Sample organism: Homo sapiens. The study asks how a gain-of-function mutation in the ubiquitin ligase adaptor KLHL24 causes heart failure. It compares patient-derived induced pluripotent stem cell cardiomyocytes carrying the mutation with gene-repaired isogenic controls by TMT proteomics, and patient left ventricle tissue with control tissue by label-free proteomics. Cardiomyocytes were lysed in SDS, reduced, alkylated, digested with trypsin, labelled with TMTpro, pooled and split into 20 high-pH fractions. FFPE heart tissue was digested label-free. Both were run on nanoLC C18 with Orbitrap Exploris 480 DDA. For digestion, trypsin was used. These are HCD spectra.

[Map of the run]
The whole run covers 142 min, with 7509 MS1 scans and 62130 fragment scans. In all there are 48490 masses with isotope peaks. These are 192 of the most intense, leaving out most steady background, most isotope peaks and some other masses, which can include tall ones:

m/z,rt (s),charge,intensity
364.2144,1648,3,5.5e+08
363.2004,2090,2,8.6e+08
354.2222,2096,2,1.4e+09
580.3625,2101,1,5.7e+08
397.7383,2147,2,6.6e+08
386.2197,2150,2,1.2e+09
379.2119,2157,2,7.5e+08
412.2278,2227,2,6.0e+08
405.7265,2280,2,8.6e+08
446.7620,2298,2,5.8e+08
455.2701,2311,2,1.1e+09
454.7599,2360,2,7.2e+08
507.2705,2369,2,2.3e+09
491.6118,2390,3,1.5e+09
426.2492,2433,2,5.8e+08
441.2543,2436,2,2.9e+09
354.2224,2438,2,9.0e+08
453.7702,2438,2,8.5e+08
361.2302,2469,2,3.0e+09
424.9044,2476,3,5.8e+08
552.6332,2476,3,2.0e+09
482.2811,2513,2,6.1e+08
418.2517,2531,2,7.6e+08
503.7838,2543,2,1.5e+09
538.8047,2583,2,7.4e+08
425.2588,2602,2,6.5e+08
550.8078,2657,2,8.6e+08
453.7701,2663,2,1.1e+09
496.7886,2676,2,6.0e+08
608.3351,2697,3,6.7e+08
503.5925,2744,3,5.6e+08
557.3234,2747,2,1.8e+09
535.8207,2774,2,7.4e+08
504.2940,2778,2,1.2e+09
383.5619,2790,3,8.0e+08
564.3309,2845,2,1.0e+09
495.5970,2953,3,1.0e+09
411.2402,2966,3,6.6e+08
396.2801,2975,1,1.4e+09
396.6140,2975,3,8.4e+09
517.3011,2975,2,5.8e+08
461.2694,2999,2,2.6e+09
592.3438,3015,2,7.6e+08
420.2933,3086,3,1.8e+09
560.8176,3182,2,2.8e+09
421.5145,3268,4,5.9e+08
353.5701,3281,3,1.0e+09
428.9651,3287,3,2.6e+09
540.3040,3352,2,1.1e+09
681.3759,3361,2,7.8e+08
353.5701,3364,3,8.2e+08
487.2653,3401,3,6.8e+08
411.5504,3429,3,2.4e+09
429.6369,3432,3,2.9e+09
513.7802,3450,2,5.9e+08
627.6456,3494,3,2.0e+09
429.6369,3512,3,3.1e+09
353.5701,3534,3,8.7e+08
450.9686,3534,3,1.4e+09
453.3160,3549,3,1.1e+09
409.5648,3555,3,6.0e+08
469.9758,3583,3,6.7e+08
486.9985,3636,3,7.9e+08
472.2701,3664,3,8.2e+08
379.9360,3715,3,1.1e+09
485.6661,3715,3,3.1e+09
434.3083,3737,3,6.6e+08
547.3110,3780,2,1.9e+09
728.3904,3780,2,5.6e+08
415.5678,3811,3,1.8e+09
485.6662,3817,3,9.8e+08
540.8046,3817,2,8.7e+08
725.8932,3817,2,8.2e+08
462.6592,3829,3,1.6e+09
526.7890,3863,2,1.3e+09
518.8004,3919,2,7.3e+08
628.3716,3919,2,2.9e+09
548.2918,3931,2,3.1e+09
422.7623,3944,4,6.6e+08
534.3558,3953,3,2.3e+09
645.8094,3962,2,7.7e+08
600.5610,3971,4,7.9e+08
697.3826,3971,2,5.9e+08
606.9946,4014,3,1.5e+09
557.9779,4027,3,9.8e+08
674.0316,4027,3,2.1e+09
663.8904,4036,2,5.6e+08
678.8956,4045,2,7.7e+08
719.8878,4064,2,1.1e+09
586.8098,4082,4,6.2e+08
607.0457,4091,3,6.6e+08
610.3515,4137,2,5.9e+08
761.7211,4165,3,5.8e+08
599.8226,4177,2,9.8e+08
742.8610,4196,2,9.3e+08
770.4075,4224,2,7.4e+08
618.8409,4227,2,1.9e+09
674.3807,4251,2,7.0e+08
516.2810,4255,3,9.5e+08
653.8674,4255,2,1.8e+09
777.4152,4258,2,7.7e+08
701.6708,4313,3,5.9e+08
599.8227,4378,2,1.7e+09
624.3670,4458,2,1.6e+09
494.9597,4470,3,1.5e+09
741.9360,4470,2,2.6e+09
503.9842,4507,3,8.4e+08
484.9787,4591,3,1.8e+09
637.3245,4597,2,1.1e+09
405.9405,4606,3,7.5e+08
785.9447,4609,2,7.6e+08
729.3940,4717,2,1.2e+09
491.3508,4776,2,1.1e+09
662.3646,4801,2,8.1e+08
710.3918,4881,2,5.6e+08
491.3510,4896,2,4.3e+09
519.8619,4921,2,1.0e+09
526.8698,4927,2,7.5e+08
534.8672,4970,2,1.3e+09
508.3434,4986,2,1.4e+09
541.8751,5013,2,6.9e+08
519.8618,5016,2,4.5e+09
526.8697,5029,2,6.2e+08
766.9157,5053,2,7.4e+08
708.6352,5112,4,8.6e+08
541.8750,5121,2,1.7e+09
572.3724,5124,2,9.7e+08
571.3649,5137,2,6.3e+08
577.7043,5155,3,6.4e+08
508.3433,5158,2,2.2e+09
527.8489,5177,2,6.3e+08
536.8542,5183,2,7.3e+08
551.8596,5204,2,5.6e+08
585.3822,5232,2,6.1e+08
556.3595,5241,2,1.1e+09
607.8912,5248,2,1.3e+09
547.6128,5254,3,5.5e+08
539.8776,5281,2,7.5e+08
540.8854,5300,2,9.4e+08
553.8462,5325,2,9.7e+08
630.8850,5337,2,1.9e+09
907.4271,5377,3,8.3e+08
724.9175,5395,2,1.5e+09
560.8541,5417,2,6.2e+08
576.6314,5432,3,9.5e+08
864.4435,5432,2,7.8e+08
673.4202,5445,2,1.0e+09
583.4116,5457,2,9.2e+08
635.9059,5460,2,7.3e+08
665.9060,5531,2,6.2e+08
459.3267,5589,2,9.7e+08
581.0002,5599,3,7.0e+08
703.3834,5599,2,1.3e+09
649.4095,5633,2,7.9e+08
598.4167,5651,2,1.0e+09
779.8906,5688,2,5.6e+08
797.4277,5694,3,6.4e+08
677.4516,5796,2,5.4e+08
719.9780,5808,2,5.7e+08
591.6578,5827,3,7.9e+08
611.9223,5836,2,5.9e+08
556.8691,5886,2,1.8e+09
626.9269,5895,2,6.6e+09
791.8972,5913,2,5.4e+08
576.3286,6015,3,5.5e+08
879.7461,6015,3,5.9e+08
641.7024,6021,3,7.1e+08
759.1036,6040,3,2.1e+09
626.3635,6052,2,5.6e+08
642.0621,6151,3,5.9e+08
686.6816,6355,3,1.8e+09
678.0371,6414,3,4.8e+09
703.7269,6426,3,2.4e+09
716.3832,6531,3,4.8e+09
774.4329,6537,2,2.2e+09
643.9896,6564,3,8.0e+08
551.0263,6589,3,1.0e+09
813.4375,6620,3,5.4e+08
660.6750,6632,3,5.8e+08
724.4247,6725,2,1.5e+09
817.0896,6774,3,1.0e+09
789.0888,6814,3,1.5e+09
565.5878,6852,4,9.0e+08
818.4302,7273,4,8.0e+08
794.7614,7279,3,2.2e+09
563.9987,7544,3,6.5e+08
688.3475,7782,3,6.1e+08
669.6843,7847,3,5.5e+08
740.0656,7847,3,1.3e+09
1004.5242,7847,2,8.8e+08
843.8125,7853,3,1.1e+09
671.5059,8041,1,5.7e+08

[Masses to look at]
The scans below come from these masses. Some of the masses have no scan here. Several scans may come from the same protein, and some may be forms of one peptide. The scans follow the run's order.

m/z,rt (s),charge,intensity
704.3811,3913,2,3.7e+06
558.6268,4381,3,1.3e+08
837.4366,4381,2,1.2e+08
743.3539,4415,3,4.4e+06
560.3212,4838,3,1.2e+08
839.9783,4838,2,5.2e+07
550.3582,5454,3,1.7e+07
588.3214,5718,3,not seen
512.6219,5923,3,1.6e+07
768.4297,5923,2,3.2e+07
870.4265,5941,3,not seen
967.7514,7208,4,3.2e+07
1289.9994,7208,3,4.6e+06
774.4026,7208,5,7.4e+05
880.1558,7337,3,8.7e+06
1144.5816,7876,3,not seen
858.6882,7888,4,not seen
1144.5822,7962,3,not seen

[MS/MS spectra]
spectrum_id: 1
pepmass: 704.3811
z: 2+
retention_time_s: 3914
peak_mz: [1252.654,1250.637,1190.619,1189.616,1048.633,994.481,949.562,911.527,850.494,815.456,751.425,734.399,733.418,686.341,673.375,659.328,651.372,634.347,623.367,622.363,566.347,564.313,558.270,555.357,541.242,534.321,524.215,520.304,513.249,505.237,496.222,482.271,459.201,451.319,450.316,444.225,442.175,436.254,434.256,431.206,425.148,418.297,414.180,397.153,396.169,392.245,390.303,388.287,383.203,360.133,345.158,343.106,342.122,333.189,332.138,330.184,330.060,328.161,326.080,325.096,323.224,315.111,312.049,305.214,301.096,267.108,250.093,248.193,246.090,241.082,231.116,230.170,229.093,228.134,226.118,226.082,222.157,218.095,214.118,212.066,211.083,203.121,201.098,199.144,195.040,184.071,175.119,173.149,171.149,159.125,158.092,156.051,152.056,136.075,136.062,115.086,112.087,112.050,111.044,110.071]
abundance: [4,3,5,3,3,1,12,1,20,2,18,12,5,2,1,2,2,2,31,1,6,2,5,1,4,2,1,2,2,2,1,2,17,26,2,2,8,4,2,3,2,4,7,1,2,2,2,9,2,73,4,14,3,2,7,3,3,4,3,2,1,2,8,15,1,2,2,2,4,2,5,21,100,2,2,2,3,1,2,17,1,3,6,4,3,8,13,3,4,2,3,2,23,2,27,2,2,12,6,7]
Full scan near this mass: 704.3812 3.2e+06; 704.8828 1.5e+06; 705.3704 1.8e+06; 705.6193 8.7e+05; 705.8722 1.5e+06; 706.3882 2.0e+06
Match: NNMVVVQGDK(tmtpro)
Est. probability: 99%
Identified fragments: 171.15 is int(VV-CO), 199.14 is int(VV), 201.10 is a2, 203.12 is int(MV-CO), 211.08 is b2-H2O, 212.07 is b2-NH3, 218.10 is int(NM-CO), 228.13 is int(VQ), 229.09 is b2, 231.12 is int(MV), 246.09 is int(NM), 305.21 is tag ion, 330.18 is int(MVV), 332.14 is a3, 342.12 is b3-H2O, 343.11 is b3-NH3, 345.16 is int(NMV), 360.13 is b3, 431.21 is a4, 442.18 is b4-NH3, 444.23 is int(NMVV), 451.32 is y1, 459.20 is b4, 541.24 is b5-NH3, 558.27 is b5, 566.35 is y2, 623.37 is y3, 733.42 is y4-H2O, 734.40 is y4-NH3, 751.43 is y4, 850.49 is y5, 949.56 is y6, 1048.63 is y7

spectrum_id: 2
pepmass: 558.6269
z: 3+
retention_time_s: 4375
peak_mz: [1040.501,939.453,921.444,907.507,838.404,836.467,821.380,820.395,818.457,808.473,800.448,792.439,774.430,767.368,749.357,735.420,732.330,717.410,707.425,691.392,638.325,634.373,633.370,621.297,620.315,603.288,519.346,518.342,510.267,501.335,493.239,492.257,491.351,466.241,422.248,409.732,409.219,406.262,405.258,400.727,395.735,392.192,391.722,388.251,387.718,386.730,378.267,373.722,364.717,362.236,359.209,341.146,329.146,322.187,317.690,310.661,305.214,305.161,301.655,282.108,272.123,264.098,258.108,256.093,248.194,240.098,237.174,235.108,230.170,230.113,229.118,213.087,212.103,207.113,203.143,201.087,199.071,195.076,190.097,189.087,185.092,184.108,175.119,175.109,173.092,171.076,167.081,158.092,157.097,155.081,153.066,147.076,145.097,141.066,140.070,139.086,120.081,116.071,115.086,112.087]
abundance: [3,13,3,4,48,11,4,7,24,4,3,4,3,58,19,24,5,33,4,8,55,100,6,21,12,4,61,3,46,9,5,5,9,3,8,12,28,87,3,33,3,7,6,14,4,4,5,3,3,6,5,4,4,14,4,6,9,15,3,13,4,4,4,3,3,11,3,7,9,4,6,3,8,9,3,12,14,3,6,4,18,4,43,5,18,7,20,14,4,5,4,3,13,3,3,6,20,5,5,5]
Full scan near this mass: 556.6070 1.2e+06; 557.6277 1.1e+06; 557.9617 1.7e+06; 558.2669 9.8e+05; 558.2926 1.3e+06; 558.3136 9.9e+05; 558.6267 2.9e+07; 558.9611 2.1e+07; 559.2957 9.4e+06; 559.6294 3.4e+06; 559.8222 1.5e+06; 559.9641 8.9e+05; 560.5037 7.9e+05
Match: (tmtpro)-TIDTTAEQTSFR
Est. probability: 99%
Identified fragments: 112.09 is Imm-R-NH3, 120.08 is Imm-F, 145.10 is int(TA-CO), 155.08 is int(TA-H2O), 158.09 is y1-NH3, 171.08 is int(TS-H2O), 173.09 is int(TA), 175.12 is y1, 189.09 is int(TS), 201.09 is int(AE), 207.11 is int(SF-CO), 212.10 is int(QT-H2O), 229.12 is int(ID), 230.11 is int(QT), 235.11 is int(SF), 240.10 is int(EQ-H2O), 258.11 is int(EQ), 305.16 is y2-NH3, 305.21 is tag ion, 310.66 is y5-H2O 2+, 322.19 is y2, 329.15 is int(AEQ), 378.27 is a1, 392.19 is y3-NH3, 406.26 is b1, 409.22 is y3, 491.35 is a2, 492.26 is y4-H2O, 493.24 is y4-NH3, 501.34 is b2-H2O, 510.27 is y4, 519.35 is b2, 620.32 is y5-H2O, 621.30 is y5-NH3, 634.37 is b3, 638.33 is y5, 707.43 is a4, 717.41 is b4-H2O, 735.42 is b4, 749.36 is y6-H2O, 767.37 is y6, 808.47 is a5, 818.46 is b5-H2O, 820.40 is y7-H2O, 821.38 is y7-NH3, 836.47 is b5, 838.40 is y7, 907.51 is b6, 921.44 is y8-H2O, 939.45 is y8, 1040.50 is y9

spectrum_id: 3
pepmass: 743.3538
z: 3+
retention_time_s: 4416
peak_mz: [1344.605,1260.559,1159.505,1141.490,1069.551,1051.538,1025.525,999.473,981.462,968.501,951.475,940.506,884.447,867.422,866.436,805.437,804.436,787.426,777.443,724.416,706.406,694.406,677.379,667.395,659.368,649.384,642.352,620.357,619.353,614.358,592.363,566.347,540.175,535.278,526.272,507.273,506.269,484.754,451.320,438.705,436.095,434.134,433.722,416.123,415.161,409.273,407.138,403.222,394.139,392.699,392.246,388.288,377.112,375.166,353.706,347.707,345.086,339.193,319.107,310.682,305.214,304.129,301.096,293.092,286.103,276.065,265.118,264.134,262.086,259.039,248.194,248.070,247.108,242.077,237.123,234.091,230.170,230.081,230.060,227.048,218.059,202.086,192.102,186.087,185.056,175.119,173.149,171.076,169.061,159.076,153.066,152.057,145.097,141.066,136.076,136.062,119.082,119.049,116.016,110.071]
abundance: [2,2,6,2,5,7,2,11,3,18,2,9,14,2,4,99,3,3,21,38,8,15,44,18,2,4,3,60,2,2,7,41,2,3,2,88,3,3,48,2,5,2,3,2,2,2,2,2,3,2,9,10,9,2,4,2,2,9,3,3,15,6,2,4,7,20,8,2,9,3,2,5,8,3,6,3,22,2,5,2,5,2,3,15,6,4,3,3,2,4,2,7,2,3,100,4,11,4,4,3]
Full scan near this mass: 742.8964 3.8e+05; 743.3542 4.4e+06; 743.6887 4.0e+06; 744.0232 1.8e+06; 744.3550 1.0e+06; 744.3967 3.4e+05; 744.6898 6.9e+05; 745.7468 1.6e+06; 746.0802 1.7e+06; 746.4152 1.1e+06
Match: (tmtpro)-SDIGQYTC(cam)DC(cam)GTDK(tmtpro)
Est. probability: 99%
Identified fragments: 136.08 is Imm-Y, 141.07 is int(GT-H2O), 159.08 is int(GT), 186.09 is int(GQ), 218.06 is int(C(cam)G), 234.09 is int(TC(cam)-CO), 237.12 is int(YT-CO), 247.11 is int(YT-H2O), 248.07 is int(C(cam)D-CO), 262.09 is int(TC(cam)), 265.12 is int(YT), 276.07 is int(C(cam)D), 301.10 is int(C(cam)GT-H2O), 305.21 is tag ion, 319.11 is int(C(cam)GT), 353.71 is y4-H2O 2+, 377.11 is int(TC(cam)D), 392.25 is b1, 433.72 is y5-H2O 2+, 434.13 is int(DC(cam)GT), 436.10 is int(C(cam)DC(cam)), 451.32 is y1, 507.27 is b2, 540.18 is int(YTC(cam)D), 566.35 is y2, 592.36 is a3, 620.36 is b3, 649.38 is y3-H2O, 659.37 is b4-H2O, 667.40 is y3, 677.38 is b4, 706.41 is y4-H2O, 724.42 is y4, 777.44 is a5, 787.43 is b5-H2O, 805.44 is b5, 866.44 is y5-H2O, 867.42 is y5-NH3, 884.45 is y5, 940.51 is a6, 951.48 is b6-NH3, 968.50 is b6, 981.46 is y6-H2O, 999.47 is y6, 1051.54 is b7-H2O, 1069.55 is b7, 1141.49 is y7-H2O, 1159.51 is y7, 1260.56 is y8, 1344.61 is b9

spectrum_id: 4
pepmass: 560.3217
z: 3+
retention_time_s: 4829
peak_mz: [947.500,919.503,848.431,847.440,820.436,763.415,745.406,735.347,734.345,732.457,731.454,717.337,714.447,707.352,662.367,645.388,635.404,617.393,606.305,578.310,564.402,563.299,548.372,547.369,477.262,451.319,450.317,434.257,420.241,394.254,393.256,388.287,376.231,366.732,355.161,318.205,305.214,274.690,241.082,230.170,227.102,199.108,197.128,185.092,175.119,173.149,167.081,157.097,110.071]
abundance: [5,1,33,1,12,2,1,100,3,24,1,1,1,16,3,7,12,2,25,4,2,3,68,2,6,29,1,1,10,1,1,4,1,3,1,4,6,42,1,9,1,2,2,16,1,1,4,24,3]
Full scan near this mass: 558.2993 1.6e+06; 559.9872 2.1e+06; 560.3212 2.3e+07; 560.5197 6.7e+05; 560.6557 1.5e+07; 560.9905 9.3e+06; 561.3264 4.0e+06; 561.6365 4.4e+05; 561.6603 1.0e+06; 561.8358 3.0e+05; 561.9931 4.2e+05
Match: (tmtpro)-DGEEIVPSPK(tmtpro)
Est. probability: 99%
Identified fragments: 157.10 is int(PS-CO), 167.08 is int(PS-H2O), 185.09 is int(PS), 197.13 is int(VP), 274.69 is y2 2+, 305.21 is tag ion, 318.21 is y3 2+, 366.73 is y4 2+, 420.24 is b1, 451.32 is y1, 477.26 is b2, 548.37 is y2, 578.31 is a3, 606.31 is b3, 617.39 is y3-H2O, 635.40 is y3, 707.35 is a4, 714.45 is y4-H2O, 717.34 is b4-H2O, 732.46 is y4, 735.35 is b4, 820.44 is a5, 848.43 is b5, 919.50 is a6, 947.50 is b6

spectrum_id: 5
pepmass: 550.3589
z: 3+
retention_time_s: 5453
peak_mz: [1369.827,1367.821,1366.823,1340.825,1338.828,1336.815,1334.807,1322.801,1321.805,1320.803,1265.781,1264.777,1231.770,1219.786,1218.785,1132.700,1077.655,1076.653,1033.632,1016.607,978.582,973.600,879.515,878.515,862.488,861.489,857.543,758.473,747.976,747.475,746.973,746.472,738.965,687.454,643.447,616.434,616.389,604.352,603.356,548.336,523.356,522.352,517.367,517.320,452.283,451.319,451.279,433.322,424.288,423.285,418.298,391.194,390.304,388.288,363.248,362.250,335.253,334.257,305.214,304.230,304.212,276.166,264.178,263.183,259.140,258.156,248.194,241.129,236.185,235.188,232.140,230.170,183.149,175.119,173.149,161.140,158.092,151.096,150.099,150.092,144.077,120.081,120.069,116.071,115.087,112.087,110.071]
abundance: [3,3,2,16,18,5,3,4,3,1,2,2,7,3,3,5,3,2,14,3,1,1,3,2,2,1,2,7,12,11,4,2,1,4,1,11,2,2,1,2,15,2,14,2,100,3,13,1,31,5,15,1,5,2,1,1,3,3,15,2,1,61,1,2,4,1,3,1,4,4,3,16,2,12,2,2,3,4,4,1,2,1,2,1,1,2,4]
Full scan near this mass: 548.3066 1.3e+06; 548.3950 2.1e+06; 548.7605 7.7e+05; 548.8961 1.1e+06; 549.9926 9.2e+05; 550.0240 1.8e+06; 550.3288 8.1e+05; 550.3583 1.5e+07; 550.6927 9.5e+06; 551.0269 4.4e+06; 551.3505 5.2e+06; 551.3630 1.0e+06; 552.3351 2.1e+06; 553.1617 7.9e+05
Match: (tmtpro)-IVVPLK(tmtpro)DTR
Est. probability: 99%
Identified fragments: 112.09 is Imm-R-NH3, 158.09 is y1-NH3, 175.12 is y1, 258.16 is y2-H2O, 259.14 is y2-NH3, 276.17 is y2, 305.21 is tag ion, 390.30 is a1, 391.19 is y3, 418.30 is b1, 517.32 is y6 2+, 517.37 is b2, 616.39 is y8 2+, 616.43 is b3, 643.45 is int(PLK(tmtpro)), 687.45 is b7 2+, 758.47 is int(PLK(tmtpro)D), 1016.61 is y6-NH3, 1033.63 is y6, 1132.70 is y7, 1231.77 is y8

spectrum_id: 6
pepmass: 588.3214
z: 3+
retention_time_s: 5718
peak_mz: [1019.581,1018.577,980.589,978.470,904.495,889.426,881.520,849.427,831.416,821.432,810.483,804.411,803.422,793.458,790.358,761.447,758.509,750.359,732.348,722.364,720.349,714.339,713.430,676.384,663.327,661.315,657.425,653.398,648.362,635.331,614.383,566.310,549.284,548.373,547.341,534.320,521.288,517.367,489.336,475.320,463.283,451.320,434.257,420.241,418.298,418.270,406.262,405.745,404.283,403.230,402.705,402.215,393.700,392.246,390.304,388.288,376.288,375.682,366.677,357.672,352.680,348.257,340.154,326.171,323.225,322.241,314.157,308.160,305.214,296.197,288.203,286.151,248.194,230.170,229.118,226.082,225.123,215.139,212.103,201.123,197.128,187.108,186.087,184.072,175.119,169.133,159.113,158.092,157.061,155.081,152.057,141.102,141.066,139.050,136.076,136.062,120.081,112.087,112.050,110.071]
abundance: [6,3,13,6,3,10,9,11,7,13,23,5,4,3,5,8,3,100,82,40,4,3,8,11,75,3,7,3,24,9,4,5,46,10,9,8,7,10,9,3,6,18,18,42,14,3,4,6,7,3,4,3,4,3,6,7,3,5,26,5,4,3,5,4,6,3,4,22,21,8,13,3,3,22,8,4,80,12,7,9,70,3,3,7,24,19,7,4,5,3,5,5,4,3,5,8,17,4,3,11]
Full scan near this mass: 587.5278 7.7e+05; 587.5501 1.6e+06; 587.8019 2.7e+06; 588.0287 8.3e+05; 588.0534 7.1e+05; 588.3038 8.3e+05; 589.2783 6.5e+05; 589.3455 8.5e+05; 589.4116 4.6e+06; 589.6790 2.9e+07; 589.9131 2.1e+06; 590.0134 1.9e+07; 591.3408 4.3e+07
Match: (tmtpro)-SAANLIVEEEDLR
Est. probability: 90%
Identified fragments: 112.09 is Imm-R-NH3, 158.09 is y1-NH3, 175.12 is y1, 288.20 is y2, 305.21 is tag ion, 392.25 is b1, 403.23 is y3, 463.28 is b2, 534.32 is b3, 648.36 is b4, 661.32 is y5, 761.45 is b5, 790.36 is y6, 889.43 is y7

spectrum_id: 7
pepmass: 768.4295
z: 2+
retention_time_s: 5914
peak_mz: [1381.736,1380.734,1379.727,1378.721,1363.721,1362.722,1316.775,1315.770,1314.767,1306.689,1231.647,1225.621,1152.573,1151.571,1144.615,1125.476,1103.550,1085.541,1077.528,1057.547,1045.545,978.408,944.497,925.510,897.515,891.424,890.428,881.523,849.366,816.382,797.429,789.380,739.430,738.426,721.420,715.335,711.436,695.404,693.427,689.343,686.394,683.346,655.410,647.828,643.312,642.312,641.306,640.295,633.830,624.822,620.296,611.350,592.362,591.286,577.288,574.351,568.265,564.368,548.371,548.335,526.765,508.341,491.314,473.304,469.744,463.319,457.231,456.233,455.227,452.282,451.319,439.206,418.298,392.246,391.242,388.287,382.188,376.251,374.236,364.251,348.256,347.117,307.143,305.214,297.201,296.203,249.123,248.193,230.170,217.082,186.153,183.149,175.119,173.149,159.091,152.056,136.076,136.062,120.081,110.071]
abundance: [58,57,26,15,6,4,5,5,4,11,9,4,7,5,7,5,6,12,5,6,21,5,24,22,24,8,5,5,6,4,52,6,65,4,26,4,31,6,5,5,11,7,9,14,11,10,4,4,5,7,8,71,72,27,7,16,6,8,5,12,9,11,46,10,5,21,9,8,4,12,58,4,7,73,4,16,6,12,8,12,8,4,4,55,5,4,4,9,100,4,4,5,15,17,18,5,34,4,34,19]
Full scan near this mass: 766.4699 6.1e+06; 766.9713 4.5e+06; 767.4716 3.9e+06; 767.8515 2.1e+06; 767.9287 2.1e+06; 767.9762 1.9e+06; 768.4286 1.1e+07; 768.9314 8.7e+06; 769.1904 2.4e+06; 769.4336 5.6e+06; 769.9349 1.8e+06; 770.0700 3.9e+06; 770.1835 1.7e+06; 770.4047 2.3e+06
Match: (tmtpro)-SVTFWC(cam)K(tmtpro)
Est. probability: 99%
Identified fragments: 120.08 is Imm-F, 159.09 is Imm-W, 249.12 is int(TF), 305.21 is tag ion, 347.12 is int(WC(cam)), 364.25 is a1, 392.25 is b1, 451.32 is y1, 463.32 is a2, 473.30 is b2-H2O, 491.31 is b2, 564.37 is a3, 574.35 is b3-H2O, 592.36 is b3, 611.35 is y2, 711.44 is a4, 721.42 is b4-H2O, 739.43 is b4, 797.43 is y3, 897.52 is a5, 925.51 is b5, 944.50 is y4, 1045.55 is y5, 1057.55 is a6, 1085.54 is b6, 1144.62 is y6

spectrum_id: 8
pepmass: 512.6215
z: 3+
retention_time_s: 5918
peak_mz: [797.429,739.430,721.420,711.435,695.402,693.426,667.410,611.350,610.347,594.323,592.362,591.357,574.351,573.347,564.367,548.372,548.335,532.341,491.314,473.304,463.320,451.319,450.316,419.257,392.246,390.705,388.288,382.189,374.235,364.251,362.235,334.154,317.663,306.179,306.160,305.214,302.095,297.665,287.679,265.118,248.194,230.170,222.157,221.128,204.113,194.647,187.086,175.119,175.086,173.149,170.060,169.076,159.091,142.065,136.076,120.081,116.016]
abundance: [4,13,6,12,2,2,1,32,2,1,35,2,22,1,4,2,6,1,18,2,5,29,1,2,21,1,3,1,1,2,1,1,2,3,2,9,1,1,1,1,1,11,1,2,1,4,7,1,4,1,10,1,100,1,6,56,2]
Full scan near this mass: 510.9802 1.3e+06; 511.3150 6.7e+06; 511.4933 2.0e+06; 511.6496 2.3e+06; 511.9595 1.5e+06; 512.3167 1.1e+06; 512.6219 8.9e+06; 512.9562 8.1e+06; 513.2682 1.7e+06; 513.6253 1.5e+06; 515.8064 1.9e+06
Same neutral mass as scan 7, in a different charge state and at about the same time. Recurring here: scan 7's b1, b2, b3, b4, y1, y2 and y3.
Match: (tmtpro)-SVTFWC(cam)K(tmtpro)
Est. probability: 99%
Identified fragments: 120.08 is Imm-F, 159.09 is Imm-W, 297.67 is y2-NH3 2+, 305.21 is tag ion, 306.16 is int(FW-CO), 306.18 is y2 2+, 334.15 is int(FW), 364.25 is a1, 390.71 is y3-NH3 2+, 392.25 is b1, 451.32 is y1, 463.32 is a2, 473.30 is b2-H2O, 491.31 is b2, 564.37 is a3, 574.35 is b3-H2O, 592.36 is b3, 594.32 is y2-NH3, 611.35 is y2, 711.44 is a4, 721.42 is b4-H2O, 739.43 is b4, 797.43 is y3

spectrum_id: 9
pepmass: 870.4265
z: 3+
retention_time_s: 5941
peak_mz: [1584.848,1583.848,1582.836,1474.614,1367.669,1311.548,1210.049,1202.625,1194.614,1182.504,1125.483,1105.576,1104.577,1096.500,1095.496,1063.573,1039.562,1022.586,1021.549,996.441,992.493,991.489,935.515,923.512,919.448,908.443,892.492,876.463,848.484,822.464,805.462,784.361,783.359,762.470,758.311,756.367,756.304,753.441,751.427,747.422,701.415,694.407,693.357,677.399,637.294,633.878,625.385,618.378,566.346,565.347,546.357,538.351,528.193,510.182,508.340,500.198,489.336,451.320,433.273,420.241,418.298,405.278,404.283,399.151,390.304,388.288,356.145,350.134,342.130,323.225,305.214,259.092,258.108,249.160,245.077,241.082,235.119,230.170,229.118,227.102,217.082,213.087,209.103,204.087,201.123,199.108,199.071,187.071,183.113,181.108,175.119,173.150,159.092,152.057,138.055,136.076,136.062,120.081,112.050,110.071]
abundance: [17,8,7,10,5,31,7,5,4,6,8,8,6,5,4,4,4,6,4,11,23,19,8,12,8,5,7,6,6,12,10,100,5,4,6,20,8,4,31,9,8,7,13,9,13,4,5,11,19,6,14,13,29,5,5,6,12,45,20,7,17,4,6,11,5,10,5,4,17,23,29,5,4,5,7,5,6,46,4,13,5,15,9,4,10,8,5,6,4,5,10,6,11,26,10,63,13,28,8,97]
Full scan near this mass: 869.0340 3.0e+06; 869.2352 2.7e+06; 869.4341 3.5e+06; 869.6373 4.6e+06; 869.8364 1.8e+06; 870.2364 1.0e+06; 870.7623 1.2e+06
Match: (tmtpro)-DC(cam)GFPDEGEYIVTAGQDK(tmtpro)
Est. probability: 99%
Identified fragments: 120.08 is Imm-F, 136.08 is Imm-Y, 305.21 is tag ion, 342.13 is int(PDE), 350.13 is int(GEY), 399.15 is int(PDEG), 420.24 is b1, 451.32 is y1, 528.19 is int(PDEGE), 566.35 is y2, 637.29 is b3, 694.41 is y3, 751.43 is y4, 756.37 is a4, 784.36 is b4, 822.46 is y5, 923.51 is y6, 996.44 is b6, 1022.59 is y7, 1125.48 is b7, 1182.50 is b8, 1311.55 is b9, 1474.61 is b10

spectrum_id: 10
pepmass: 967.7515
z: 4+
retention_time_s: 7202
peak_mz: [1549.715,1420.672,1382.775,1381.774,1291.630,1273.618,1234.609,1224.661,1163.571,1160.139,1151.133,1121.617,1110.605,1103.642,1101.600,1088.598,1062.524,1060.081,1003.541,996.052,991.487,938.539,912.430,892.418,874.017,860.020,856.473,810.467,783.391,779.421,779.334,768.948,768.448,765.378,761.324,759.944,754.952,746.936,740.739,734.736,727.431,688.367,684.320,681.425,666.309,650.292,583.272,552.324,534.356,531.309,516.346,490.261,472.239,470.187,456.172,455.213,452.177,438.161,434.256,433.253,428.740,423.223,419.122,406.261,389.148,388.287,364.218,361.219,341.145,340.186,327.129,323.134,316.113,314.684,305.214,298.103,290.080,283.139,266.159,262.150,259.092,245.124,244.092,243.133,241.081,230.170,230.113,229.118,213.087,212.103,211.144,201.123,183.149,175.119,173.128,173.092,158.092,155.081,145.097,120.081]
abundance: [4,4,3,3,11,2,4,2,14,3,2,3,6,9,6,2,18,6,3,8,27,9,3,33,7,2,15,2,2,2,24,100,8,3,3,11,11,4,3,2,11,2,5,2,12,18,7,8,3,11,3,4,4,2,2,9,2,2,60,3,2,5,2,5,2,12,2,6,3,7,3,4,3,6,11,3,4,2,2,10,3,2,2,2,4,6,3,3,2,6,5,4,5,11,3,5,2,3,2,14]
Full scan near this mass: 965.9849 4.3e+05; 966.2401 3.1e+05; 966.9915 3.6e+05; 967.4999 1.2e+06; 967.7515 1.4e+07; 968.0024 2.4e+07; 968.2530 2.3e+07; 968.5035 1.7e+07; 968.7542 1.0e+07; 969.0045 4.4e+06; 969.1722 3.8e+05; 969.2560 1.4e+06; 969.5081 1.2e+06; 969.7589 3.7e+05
Match: (tmtpro)-EPPVEFTK(tmtpro)PLEDQTVEEGATAVLEC(cam)EVSR
Est. probability: 99%
Identified fragments: 120.08 is Imm-F, 145.10 is int(AT-CO), 155.08 is int(AT-H2O), 158.09 is y1-NH3, 173.09 is int(AT), 173.13 is int(TV-CO), 175.12 is y1, 183.15 is int(PL-CO), 201.12 is int(TV), 211.14 is int(PL), 212.10 is int(QT-H2O), 229.12 is int(VE), 230.11 is int(QT), 241.08 is int(EE-H2O), 243.13 is int(LE), 244.09 is int(DQ), 245.12 is y2-NH3, 259.09 is int(EE), 262.15 is y2, 290.08 is int(EC(cam)), 298.10 is int(EEG-H2O), 305.21 is tag ion, 316.11 is int(EEG), 340.19 is int(PLE), 361.22 is y3, 389.15 is int(C(cam)EV), 406.26 is a1, 419.12 is int(EC(cam)E), 423.22 is int(PPVE), 434.26 is b1, 455.21 is int(PLED), 490.26 is y4, 516.35 is int(TK(tmtpro)-H2O), 531.31 is b2, 534.36 is int(TK(tmtpro)), 583.27 is int(PLEDQ), 650.29 is y5, 681.43 is int(FTK(tmtpro)), 684.32 is int(PLEDQT), 727.43 is b4, 759.94 is b8-H2O 2+, 761.32 is y6-H2O, 768.95 is b8 2+, 779.33 is y6, 810.47 is int(EFTK(tmtpro)), 856.47 is b5, 874.02 is b10 2+, 892.42 is y7, 938.54 is b11 2+, 991.49 is y8, 996.05 is b12 2+, 1003.54 is b6, 1060.08 is b13 2+, 1062.52 is y9, 1101.60 is b14-H2O 2+, 1110.61 is b14 2+, 1151.13 is b15-H2O 2+, 1160.14 is b15 2+, 1163.57 is y10, 1224.66 is b16 2+, 1234.61 is y11, 1273.62 is y12-H2O, 1291.63 is y12, 1420.67 is y13, 1549.72 is y14

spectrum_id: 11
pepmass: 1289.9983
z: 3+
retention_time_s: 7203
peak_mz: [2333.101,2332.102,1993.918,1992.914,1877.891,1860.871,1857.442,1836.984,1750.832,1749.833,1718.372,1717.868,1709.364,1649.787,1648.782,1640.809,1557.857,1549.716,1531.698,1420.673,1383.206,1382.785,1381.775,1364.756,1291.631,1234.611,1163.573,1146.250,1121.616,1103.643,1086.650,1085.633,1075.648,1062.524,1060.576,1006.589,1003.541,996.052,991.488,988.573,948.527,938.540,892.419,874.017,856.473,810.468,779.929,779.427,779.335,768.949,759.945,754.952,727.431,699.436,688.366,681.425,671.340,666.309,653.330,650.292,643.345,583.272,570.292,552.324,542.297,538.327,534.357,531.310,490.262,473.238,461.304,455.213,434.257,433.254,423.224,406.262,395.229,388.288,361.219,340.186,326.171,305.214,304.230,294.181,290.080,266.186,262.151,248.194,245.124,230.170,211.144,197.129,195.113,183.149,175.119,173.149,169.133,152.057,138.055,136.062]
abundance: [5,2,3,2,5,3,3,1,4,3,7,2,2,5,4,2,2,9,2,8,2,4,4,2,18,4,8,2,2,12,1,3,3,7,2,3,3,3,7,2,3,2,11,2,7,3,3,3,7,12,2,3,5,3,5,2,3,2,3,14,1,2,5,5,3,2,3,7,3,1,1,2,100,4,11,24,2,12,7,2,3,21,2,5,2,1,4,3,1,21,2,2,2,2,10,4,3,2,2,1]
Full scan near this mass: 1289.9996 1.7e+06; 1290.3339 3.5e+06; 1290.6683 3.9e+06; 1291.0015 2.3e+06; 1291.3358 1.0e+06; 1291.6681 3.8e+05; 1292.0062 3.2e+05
The same neutral mass as scan 10, in a different charge state and at about the same time. Recurring here: scan 10's y7, y8, y9, y10, y11, y12, y13 and y14.
Match: (tmtpro)-EPPVEFTK(tmtpro)PLEDQTVEEGATAVLEC(cam)EVSR
Est. probability: 99%
Identified fragments: 169.13 is int(PV-CO), 175.12 is y1, 183.15 is int(PL-CO), 195.11 is int(PP), 197.13 is int(PV), 211.14 is int(PL), 245.12 is y2-NH3, 262.15 is y2, 290.08 is int(EC(cam)), 294.18 is int(PPV), 305.21 is tag ion, 326.17 is int(PVE), 340.19 is int(PLE), 361.22 is y3, 406.26 is a1, 423.22 is int(PPVE), 434.26 is b1, 455.21 is int(PLED), 473.24 is y4-NH3, 490.26 is y4, 531.31 is b2, 534.36 is int(TK(tmtpro)), 570.29 is int(PPVEF), 583.27 is int(PLEDQ), 650.29 is y5, 671.34 is int(PPVEFT), 681.43 is int(FTK(tmtpro)), 699.44 is a4, 727.43 is b4, 759.95 is b8-H2O 2+, 768.95 is b8 2+, 779.34 is y6, 810.47 is int(EFTK(tmtpro)), 856.47 is b5, 874.02 is b10 2+, 892.42 is y7, 938.54 is b11 2+, 991.49 is y8, 996.05 is b12 2+, 1003.54 is b6, 1006.59 is int(PVEFTK(tmtpro)), 1062.52 is y9, 1163.57 is y10, 1234.61 is y11, 1291.63 is y12, 1420.67 is y13, 1531.70 is y14-H2O, 1549.72 is y14, 1648.78 is y15, 1649.79 is y15 13C, 1709.36 is y28-NH3 2+, 1717.87 is y28 2+, 1749.83 is y16, 1750.83 is y16 13C, 1860.87 is y17-NH3, 1877.89 is y17, 1992.91 is y18, 1993.92 is y18 13C, 2332.10 is y21, 2333.10 is y21 13C

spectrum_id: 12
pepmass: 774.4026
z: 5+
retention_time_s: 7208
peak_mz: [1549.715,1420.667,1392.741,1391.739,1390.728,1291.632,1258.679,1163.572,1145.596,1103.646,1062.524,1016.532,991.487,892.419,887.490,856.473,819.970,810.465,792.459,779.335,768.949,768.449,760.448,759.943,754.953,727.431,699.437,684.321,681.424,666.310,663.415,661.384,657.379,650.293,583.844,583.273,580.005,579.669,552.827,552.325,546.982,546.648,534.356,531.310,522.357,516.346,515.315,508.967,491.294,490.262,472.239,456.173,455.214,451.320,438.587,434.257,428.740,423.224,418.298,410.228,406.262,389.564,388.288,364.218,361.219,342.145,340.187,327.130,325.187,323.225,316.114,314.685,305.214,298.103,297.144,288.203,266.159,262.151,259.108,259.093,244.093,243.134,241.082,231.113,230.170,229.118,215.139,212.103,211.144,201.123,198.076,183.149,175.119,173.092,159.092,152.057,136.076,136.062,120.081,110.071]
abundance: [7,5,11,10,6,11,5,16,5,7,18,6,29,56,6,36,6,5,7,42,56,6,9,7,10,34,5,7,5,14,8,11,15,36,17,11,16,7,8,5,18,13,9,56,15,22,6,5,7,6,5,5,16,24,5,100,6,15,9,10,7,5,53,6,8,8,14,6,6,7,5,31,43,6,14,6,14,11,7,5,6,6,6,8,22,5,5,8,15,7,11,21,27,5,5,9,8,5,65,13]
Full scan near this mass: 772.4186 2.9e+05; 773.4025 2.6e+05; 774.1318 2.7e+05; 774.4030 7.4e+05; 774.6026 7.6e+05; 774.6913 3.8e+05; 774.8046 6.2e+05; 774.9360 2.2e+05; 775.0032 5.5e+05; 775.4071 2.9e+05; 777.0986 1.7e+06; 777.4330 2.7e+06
The same neutral mass as scan 10, at another charge and at about the same time. Recurring here: that scan's y6, y7, y8, y9, y10, y12, y13 and y14.
Match: (tmtpro)-EPPVEFTK(tmtpro)PLEDQTVEEGATAVLEC(cam)EVSR
Est. probability: 99%
Identified fragments: 120.08 is Imm-F, 173.09 is int(AT), 175.12 is y1, 183.15 is int(PL-CO), 201.12 is int(TV), 211.14 is int(PL), 215.14 is int(LE-CO), 229.12 is int(VE), 241.08 is int(EE-H2O), 243.13 is int(LE), 244.09 is int(DQ), 259.09 is int(EE), 262.15 is y2, 298.10 is int(EEG-H2O), 305.21 is tag ion, 316.11 is int(EEG), 340.19 is int(PLE), 361.22 is y3, 406.26 is a1, 423.22 is int(PPVE), 434.26 is b1, 455.21 is int(PLED), 490.26 is y4, 516.35 is int(TK(tmtpro)-H2O), 531.31 is b2, 534.36 is int(TK(tmtpro)), 583.27 is int(PLEDQ), 650.29 is y5, 663.42 is int(FTK(tmtpro)-H2O), 681.42 is int(FTK(tmtpro)), 684.32 is int(PLEDQT), 699.44 is a4, 727.43 is b4, 759.94 is b8-H2O 2+, 760.45 is b8-H2O 2+ 13C, 768.95 is b8 2+, 779.34 is y6, 810.47 is int(EFTK(tmtpro)), 856.47 is b5, 892.42 is y7, 991.49 is y8, 1062.52 is y9, 1163.57 is y10, 1291.63 is y12, 1420.67 is y13, 1549.72 is y14

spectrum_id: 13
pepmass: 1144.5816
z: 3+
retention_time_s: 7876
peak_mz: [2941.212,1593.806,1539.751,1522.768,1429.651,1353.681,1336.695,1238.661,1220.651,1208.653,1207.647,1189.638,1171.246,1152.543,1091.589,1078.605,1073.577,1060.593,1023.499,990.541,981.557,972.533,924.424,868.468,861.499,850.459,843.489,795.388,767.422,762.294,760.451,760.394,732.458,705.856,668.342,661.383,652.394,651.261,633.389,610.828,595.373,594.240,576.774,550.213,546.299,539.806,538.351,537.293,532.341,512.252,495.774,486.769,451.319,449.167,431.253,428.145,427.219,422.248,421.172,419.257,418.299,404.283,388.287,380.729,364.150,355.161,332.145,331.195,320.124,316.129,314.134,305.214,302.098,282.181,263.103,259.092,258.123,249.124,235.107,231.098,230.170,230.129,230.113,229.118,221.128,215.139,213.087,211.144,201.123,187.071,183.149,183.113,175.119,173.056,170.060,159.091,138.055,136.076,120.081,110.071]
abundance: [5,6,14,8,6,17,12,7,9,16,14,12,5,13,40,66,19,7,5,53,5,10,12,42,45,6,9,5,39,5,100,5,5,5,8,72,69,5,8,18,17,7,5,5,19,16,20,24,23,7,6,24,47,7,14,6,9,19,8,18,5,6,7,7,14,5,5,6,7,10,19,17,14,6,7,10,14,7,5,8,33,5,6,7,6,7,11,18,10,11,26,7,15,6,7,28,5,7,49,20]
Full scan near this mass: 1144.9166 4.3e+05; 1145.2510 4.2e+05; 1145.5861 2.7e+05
Match: (tmtpro)-NLEVTETFDGEVSLAWEEPLTDGGSK(tmtpro)
Est. probability: 99%
Identified fragments: 120.08 is Imm-F, 159.09 is Imm-W, 173.06 is int(DG), 183.11 is int(VT-H2O), 183.15 is int(PL-CO), 187.07 is int(GE), 201.12 is int(VT), 211.14 is int(PL), 213.09 is int(TE-H2O), 215.14 is int(LT), 221.13 is int(TF-CO), 229.12 is int(EV), 230.13 is int(AW-CO), 231.10 is int(TE), 235.11 is int(FD-CO), 249.12 is int(TF), 258.12 is int(AW), 259.09 is int(EE), 263.10 is int(FD), 302.10 is int(DGE), 305.21 is tag ion, 314.13 is int(TET-H2O), 316.13 is int(WE), 320.12 is int(FDG), 332.15 is int(TET), 364.15 is int(TFD), 419.26 is b1, 421.17 is int(TFDG), 427.22 is int(PLTD), 449.17 is int(FDGE), 451.32 is y1, 532.34 is b2, 538.35 is y2, 539.81 is y8 2+, 595.37 is y3, 633.39 is a3, 652.39 is y4, 661.38 is b3, 732.46 is a4, 760.45 is b4, 767.42 is y5, 843.49 is b5-H2O, 850.46 is y6-H2O, 861.50 is b5, 868.47 is y6, 972.53 is b6-H2O, 981.56 is y7, 990.54 is b6, 1060.59 is y8-H2O, 1073.58 is b7-H2O, 1078.61 is y8, 1091.59 is b7, 1189.64 is y9-H2O, 1207.65 is y9, 1208.65 is y9 13C, 1220.65 is b8-H2O, 1238.66 is b8, 1336.70 is y10, 1353.68 is b9, 1522.77 is y11, 1539.75 is b11, 1593.81 is y12

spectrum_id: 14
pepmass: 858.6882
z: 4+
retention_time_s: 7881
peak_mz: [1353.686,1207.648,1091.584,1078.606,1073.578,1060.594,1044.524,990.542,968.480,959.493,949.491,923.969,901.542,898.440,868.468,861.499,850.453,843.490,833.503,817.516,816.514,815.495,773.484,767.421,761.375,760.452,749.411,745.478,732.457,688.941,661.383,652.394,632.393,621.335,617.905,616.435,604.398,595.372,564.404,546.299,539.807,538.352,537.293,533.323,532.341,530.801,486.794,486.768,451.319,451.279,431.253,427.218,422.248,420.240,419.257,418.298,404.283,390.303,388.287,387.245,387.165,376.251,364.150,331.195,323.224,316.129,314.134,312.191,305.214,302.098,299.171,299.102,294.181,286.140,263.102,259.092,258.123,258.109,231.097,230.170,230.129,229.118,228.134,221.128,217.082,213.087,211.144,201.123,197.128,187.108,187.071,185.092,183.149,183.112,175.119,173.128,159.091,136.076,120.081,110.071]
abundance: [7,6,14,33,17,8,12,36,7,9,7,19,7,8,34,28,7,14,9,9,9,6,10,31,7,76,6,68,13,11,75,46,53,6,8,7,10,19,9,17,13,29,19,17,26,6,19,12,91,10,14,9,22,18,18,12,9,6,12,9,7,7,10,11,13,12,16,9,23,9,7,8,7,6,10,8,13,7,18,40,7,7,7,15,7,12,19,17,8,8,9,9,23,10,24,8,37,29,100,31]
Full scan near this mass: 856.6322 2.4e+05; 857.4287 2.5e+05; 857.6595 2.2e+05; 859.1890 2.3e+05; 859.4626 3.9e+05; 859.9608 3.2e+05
The same neutral mass as scan 13, at another charge and at about the same time. The peaks in common include scan 13's y2, y3, y4, y5, y6, y8, y8 2+ and y9.
Match: (tmtpro)-NLEVTETFDGEVSLAWEEPLTDGGSK(tmtpro)
Est. probability: 99%
Identified fragments: 120.08 is Imm-F, 159.09 is Imm-W, 173.13 is int(VT-CO), 183.11 is int(VT-H2O), 183.15 is int(PL-CO), 187.07 is int(GE), 187.11 is int(VS), 201.12 is int(VT), 211.14 is int(PL), 213.09 is int(TE-H2O), 217.08 is int(TD), 229.12 is int(EV), 230.13 is int(AW-CO), 231.10 is int(TE), 258.12 is int(AW), 259.09 is int(EE), 263.10 is int(FD), 286.14 is int(GEV), 294.18 is int(PLT-H2O), 302.10 is int(DGE), 305.21 is tag ion, 312.19 is int(PLT), 316.13 is int(WE), 364.15 is int(TFD), 387.17 is int(AWE), 419.26 is b1, 427.22 is int(PLTD), 451.32 is y1, 530.80 is y8-H2O 2+, 532.34 is b2, 538.35 is y2, 539.81 is y8 2+, 595.37 is y3, 652.39 is y4, 661.38 is b3, 732.46 is a4, 749.41 is y5-H2O, 760.45 is b4, 767.42 is y5, 833.50 is a5, 843.49 is b5-H2O, 850.45 is y6-H2O, 861.50 is b5, 868.47 is y6, 990.54 is b6, 1060.59 is y8-H2O, 1073.58 is b7-H2O, 1078.61 is y8, 1091.58 is b7, 1207.65 is y9, 1353.69 is b9

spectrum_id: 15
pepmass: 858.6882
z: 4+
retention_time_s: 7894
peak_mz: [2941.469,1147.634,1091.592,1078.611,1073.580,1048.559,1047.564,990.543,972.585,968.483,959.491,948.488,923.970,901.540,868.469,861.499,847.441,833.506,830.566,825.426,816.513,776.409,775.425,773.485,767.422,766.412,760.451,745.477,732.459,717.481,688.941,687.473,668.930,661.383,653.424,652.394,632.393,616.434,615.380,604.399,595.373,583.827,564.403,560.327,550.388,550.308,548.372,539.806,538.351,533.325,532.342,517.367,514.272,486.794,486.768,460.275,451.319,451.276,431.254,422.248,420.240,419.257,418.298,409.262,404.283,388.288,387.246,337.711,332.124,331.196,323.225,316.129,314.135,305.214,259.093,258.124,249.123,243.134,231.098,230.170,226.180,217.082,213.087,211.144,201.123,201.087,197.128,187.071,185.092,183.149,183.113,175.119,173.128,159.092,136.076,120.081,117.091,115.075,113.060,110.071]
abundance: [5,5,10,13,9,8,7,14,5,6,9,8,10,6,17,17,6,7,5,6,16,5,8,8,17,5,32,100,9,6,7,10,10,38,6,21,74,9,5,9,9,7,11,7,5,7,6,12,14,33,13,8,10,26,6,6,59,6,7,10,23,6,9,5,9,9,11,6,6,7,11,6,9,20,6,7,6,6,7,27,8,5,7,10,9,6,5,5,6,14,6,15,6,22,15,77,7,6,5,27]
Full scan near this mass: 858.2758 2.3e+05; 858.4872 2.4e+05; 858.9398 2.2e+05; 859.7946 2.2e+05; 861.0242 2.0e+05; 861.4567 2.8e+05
The same precursor as scan 14 and at about the same time. Recurring here: that scan's y1, y2, y3, y4, y5, y6, y8 and y8 2+.
Match: (tmtpro)-NLEVTETFDGEVSLAWEEPLTDGGSK(tmtpro)
Est. probability: 99%
Identified fragments: 120.08 is Imm-F, 159.09 is Imm-W, 305.21 is tag ion, 419.26 is b1, 451.32 is y1, 532.34 is b2, 538.35 is y2, 539.81 is y8 2+, 595.37 is y3, 652.39 is y4, 661.38 is b3, 732.46 is a4, 760.45 is b4, 767.42 is y5, 833.51 is a5, 861.50 is b5, 868.47 is y6, 990.54 is b6, 1073.58 is b7-H2O, 1078.61 is y8, 1091.59 is b7

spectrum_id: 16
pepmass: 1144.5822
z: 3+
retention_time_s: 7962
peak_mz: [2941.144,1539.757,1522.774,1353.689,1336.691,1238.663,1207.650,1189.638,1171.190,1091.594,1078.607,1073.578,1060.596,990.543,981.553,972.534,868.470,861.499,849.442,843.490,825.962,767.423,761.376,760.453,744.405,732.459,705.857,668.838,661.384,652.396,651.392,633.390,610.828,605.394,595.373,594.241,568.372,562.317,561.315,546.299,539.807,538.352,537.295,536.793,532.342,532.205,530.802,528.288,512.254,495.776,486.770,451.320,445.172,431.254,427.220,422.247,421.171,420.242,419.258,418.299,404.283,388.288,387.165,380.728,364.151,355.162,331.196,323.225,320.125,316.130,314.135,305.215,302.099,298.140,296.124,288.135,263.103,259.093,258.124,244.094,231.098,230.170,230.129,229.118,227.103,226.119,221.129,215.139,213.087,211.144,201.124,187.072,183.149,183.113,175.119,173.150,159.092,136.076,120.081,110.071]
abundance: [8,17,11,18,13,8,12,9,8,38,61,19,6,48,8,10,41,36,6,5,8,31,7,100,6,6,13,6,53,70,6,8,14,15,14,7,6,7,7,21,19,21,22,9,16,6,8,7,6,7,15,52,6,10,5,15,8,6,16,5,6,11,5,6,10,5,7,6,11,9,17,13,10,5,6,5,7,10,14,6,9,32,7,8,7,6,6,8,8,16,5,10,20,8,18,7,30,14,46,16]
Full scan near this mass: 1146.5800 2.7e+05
Same neutral mass as scan 14, in a different charge state. Recurring here: that scan's y2, y3, y4, y5, y6, y8, y8 2+ and y9.
Match: (tmtpro)-NLEVTETFDGEVSLAWEEPLTDGGSK(tmtpro)
Est. probability: 99%
Identified fragments: 120.08 is Imm-F, 159.09 is Imm-W, 183.11 is int(VT-H2O), 183.15 is int(PL-CO), 187.07 is int(GE), 201.12 is int(VT), 211.14 is int(PL), 213.09 is int(TE-H2O), 215.14 is int(LT), 227.10 is int(EP), 229.12 is int(EV), 230.13 is int(AW-CO), 231.10 is int(TE), 258.12 is int(AW), 259.09 is int(EE), 263.10 is int(FD), 288.14 is int(WE-CO), 302.10 is int(DGE), 305.22 is tag ion, 316.13 is int(WE), 320.13 is int(FDG), 364.15 is int(TFD), 387.17 is int(AWE), 419.26 is b1, 421.17 is int(TFDG), 427.22 is int(PLTD), 445.17 is int(WEE), 451.32 is y1, 530.80 is y8-H2O 2+, 532.34 is b2, 538.35 is y2, 539.81 is y8 2+, 595.37 is y3, 633.39 is a3, 652.40 is y4, 661.38 is b3, 732.46 is a4, 760.45 is b4, 767.42 is y5, 843.49 is b5-H2O, 861.50 is b5, 868.47 is y6, 972.53 is b6-H2O, 981.55 is y7, 990.54 is b6, 1060.60 is y8-H2O, 1073.58 is b7-H2O, 1078.61 is y8, 1091.59 is b7, 1189.64 is y9-H2O, 1207.65 is y9, 1238.66 is b8, 1336.69 is y10, 1353.69 is b9, 1522.77 is y11, 1539.76 is b11

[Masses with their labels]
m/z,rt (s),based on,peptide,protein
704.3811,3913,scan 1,NNMVVVQGDK(tmtpro),TTN
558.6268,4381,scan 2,(tmtpro)-TIDTTAEQTSFR,TTN
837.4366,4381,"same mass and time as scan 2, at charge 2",(tmtpro)-TIDTTAEQTSFR,TTN
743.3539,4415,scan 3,(tmtpro)-SDIGQYTC(cam)DC(cam)GTDK(tmtpro),TTN
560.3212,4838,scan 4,(tmtpro)-DGEEIVPSPK(tmtpro),TTN
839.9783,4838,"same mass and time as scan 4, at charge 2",(tmtpro)-DGEEIVPSPK(tmtpro),TTN
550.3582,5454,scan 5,(tmtpro)-IVVPLK(tmtpro)DTR,TTN
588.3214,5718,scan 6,(tmtpro)-SAANLIVEEEDLR,TTN
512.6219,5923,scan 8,(tmtpro)-SVTFWC(cam)K(tmtpro),TTN
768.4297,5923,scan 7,(tmtpro)-SVTFWC(cam)K(tmtpro),TTN
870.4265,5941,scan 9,(tmtpro)-DC(cam)GFPDEGEYIVTAGQDK(tmtpro),TTN
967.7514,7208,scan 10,(tmtpro)-EPPVEFTK(tmtpro)PLEDQTVEEGATAVLEC(cam)EVSR,TTN
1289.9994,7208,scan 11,(tmtpro)-EPPVEFTK(tmtpro)PLEDQTVEEGATAVLEC(cam)EVSR,TTN
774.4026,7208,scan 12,(tmtpro)-EPPVEFTK(tmtpro)PLEDQTVEEGATAVLEC(cam)EVSR,TTN
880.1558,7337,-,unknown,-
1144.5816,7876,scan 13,(tmtpro)-NLEVTETFDGEVSLAWEEPLTDGGSK(tmtpro),TTN
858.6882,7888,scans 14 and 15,(tmtpro)-NLEVTETFDGEVSLAWEEPLTDGGSK(tmtpro),TTN
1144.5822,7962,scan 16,(tmtpro)-NLEVTETFDGEVSLAWEEPLTDGGSK(tmtpro),TTN

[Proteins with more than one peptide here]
- Scans 1, 2, 3, 4, 5, 6, 7, 8, 9, 10, 11, 12, 13, 14, 15 and 16: 10 peptides of Titin (TTN, Q8WZ42). These scans cover residues 12624-12633, 13009-13022, 13209-13237, 13569-13577, 13650-13662, 13677-13683, 13721-13738, 13874-13883, 13971-13982 and 14022-14047 of its 34350 residues.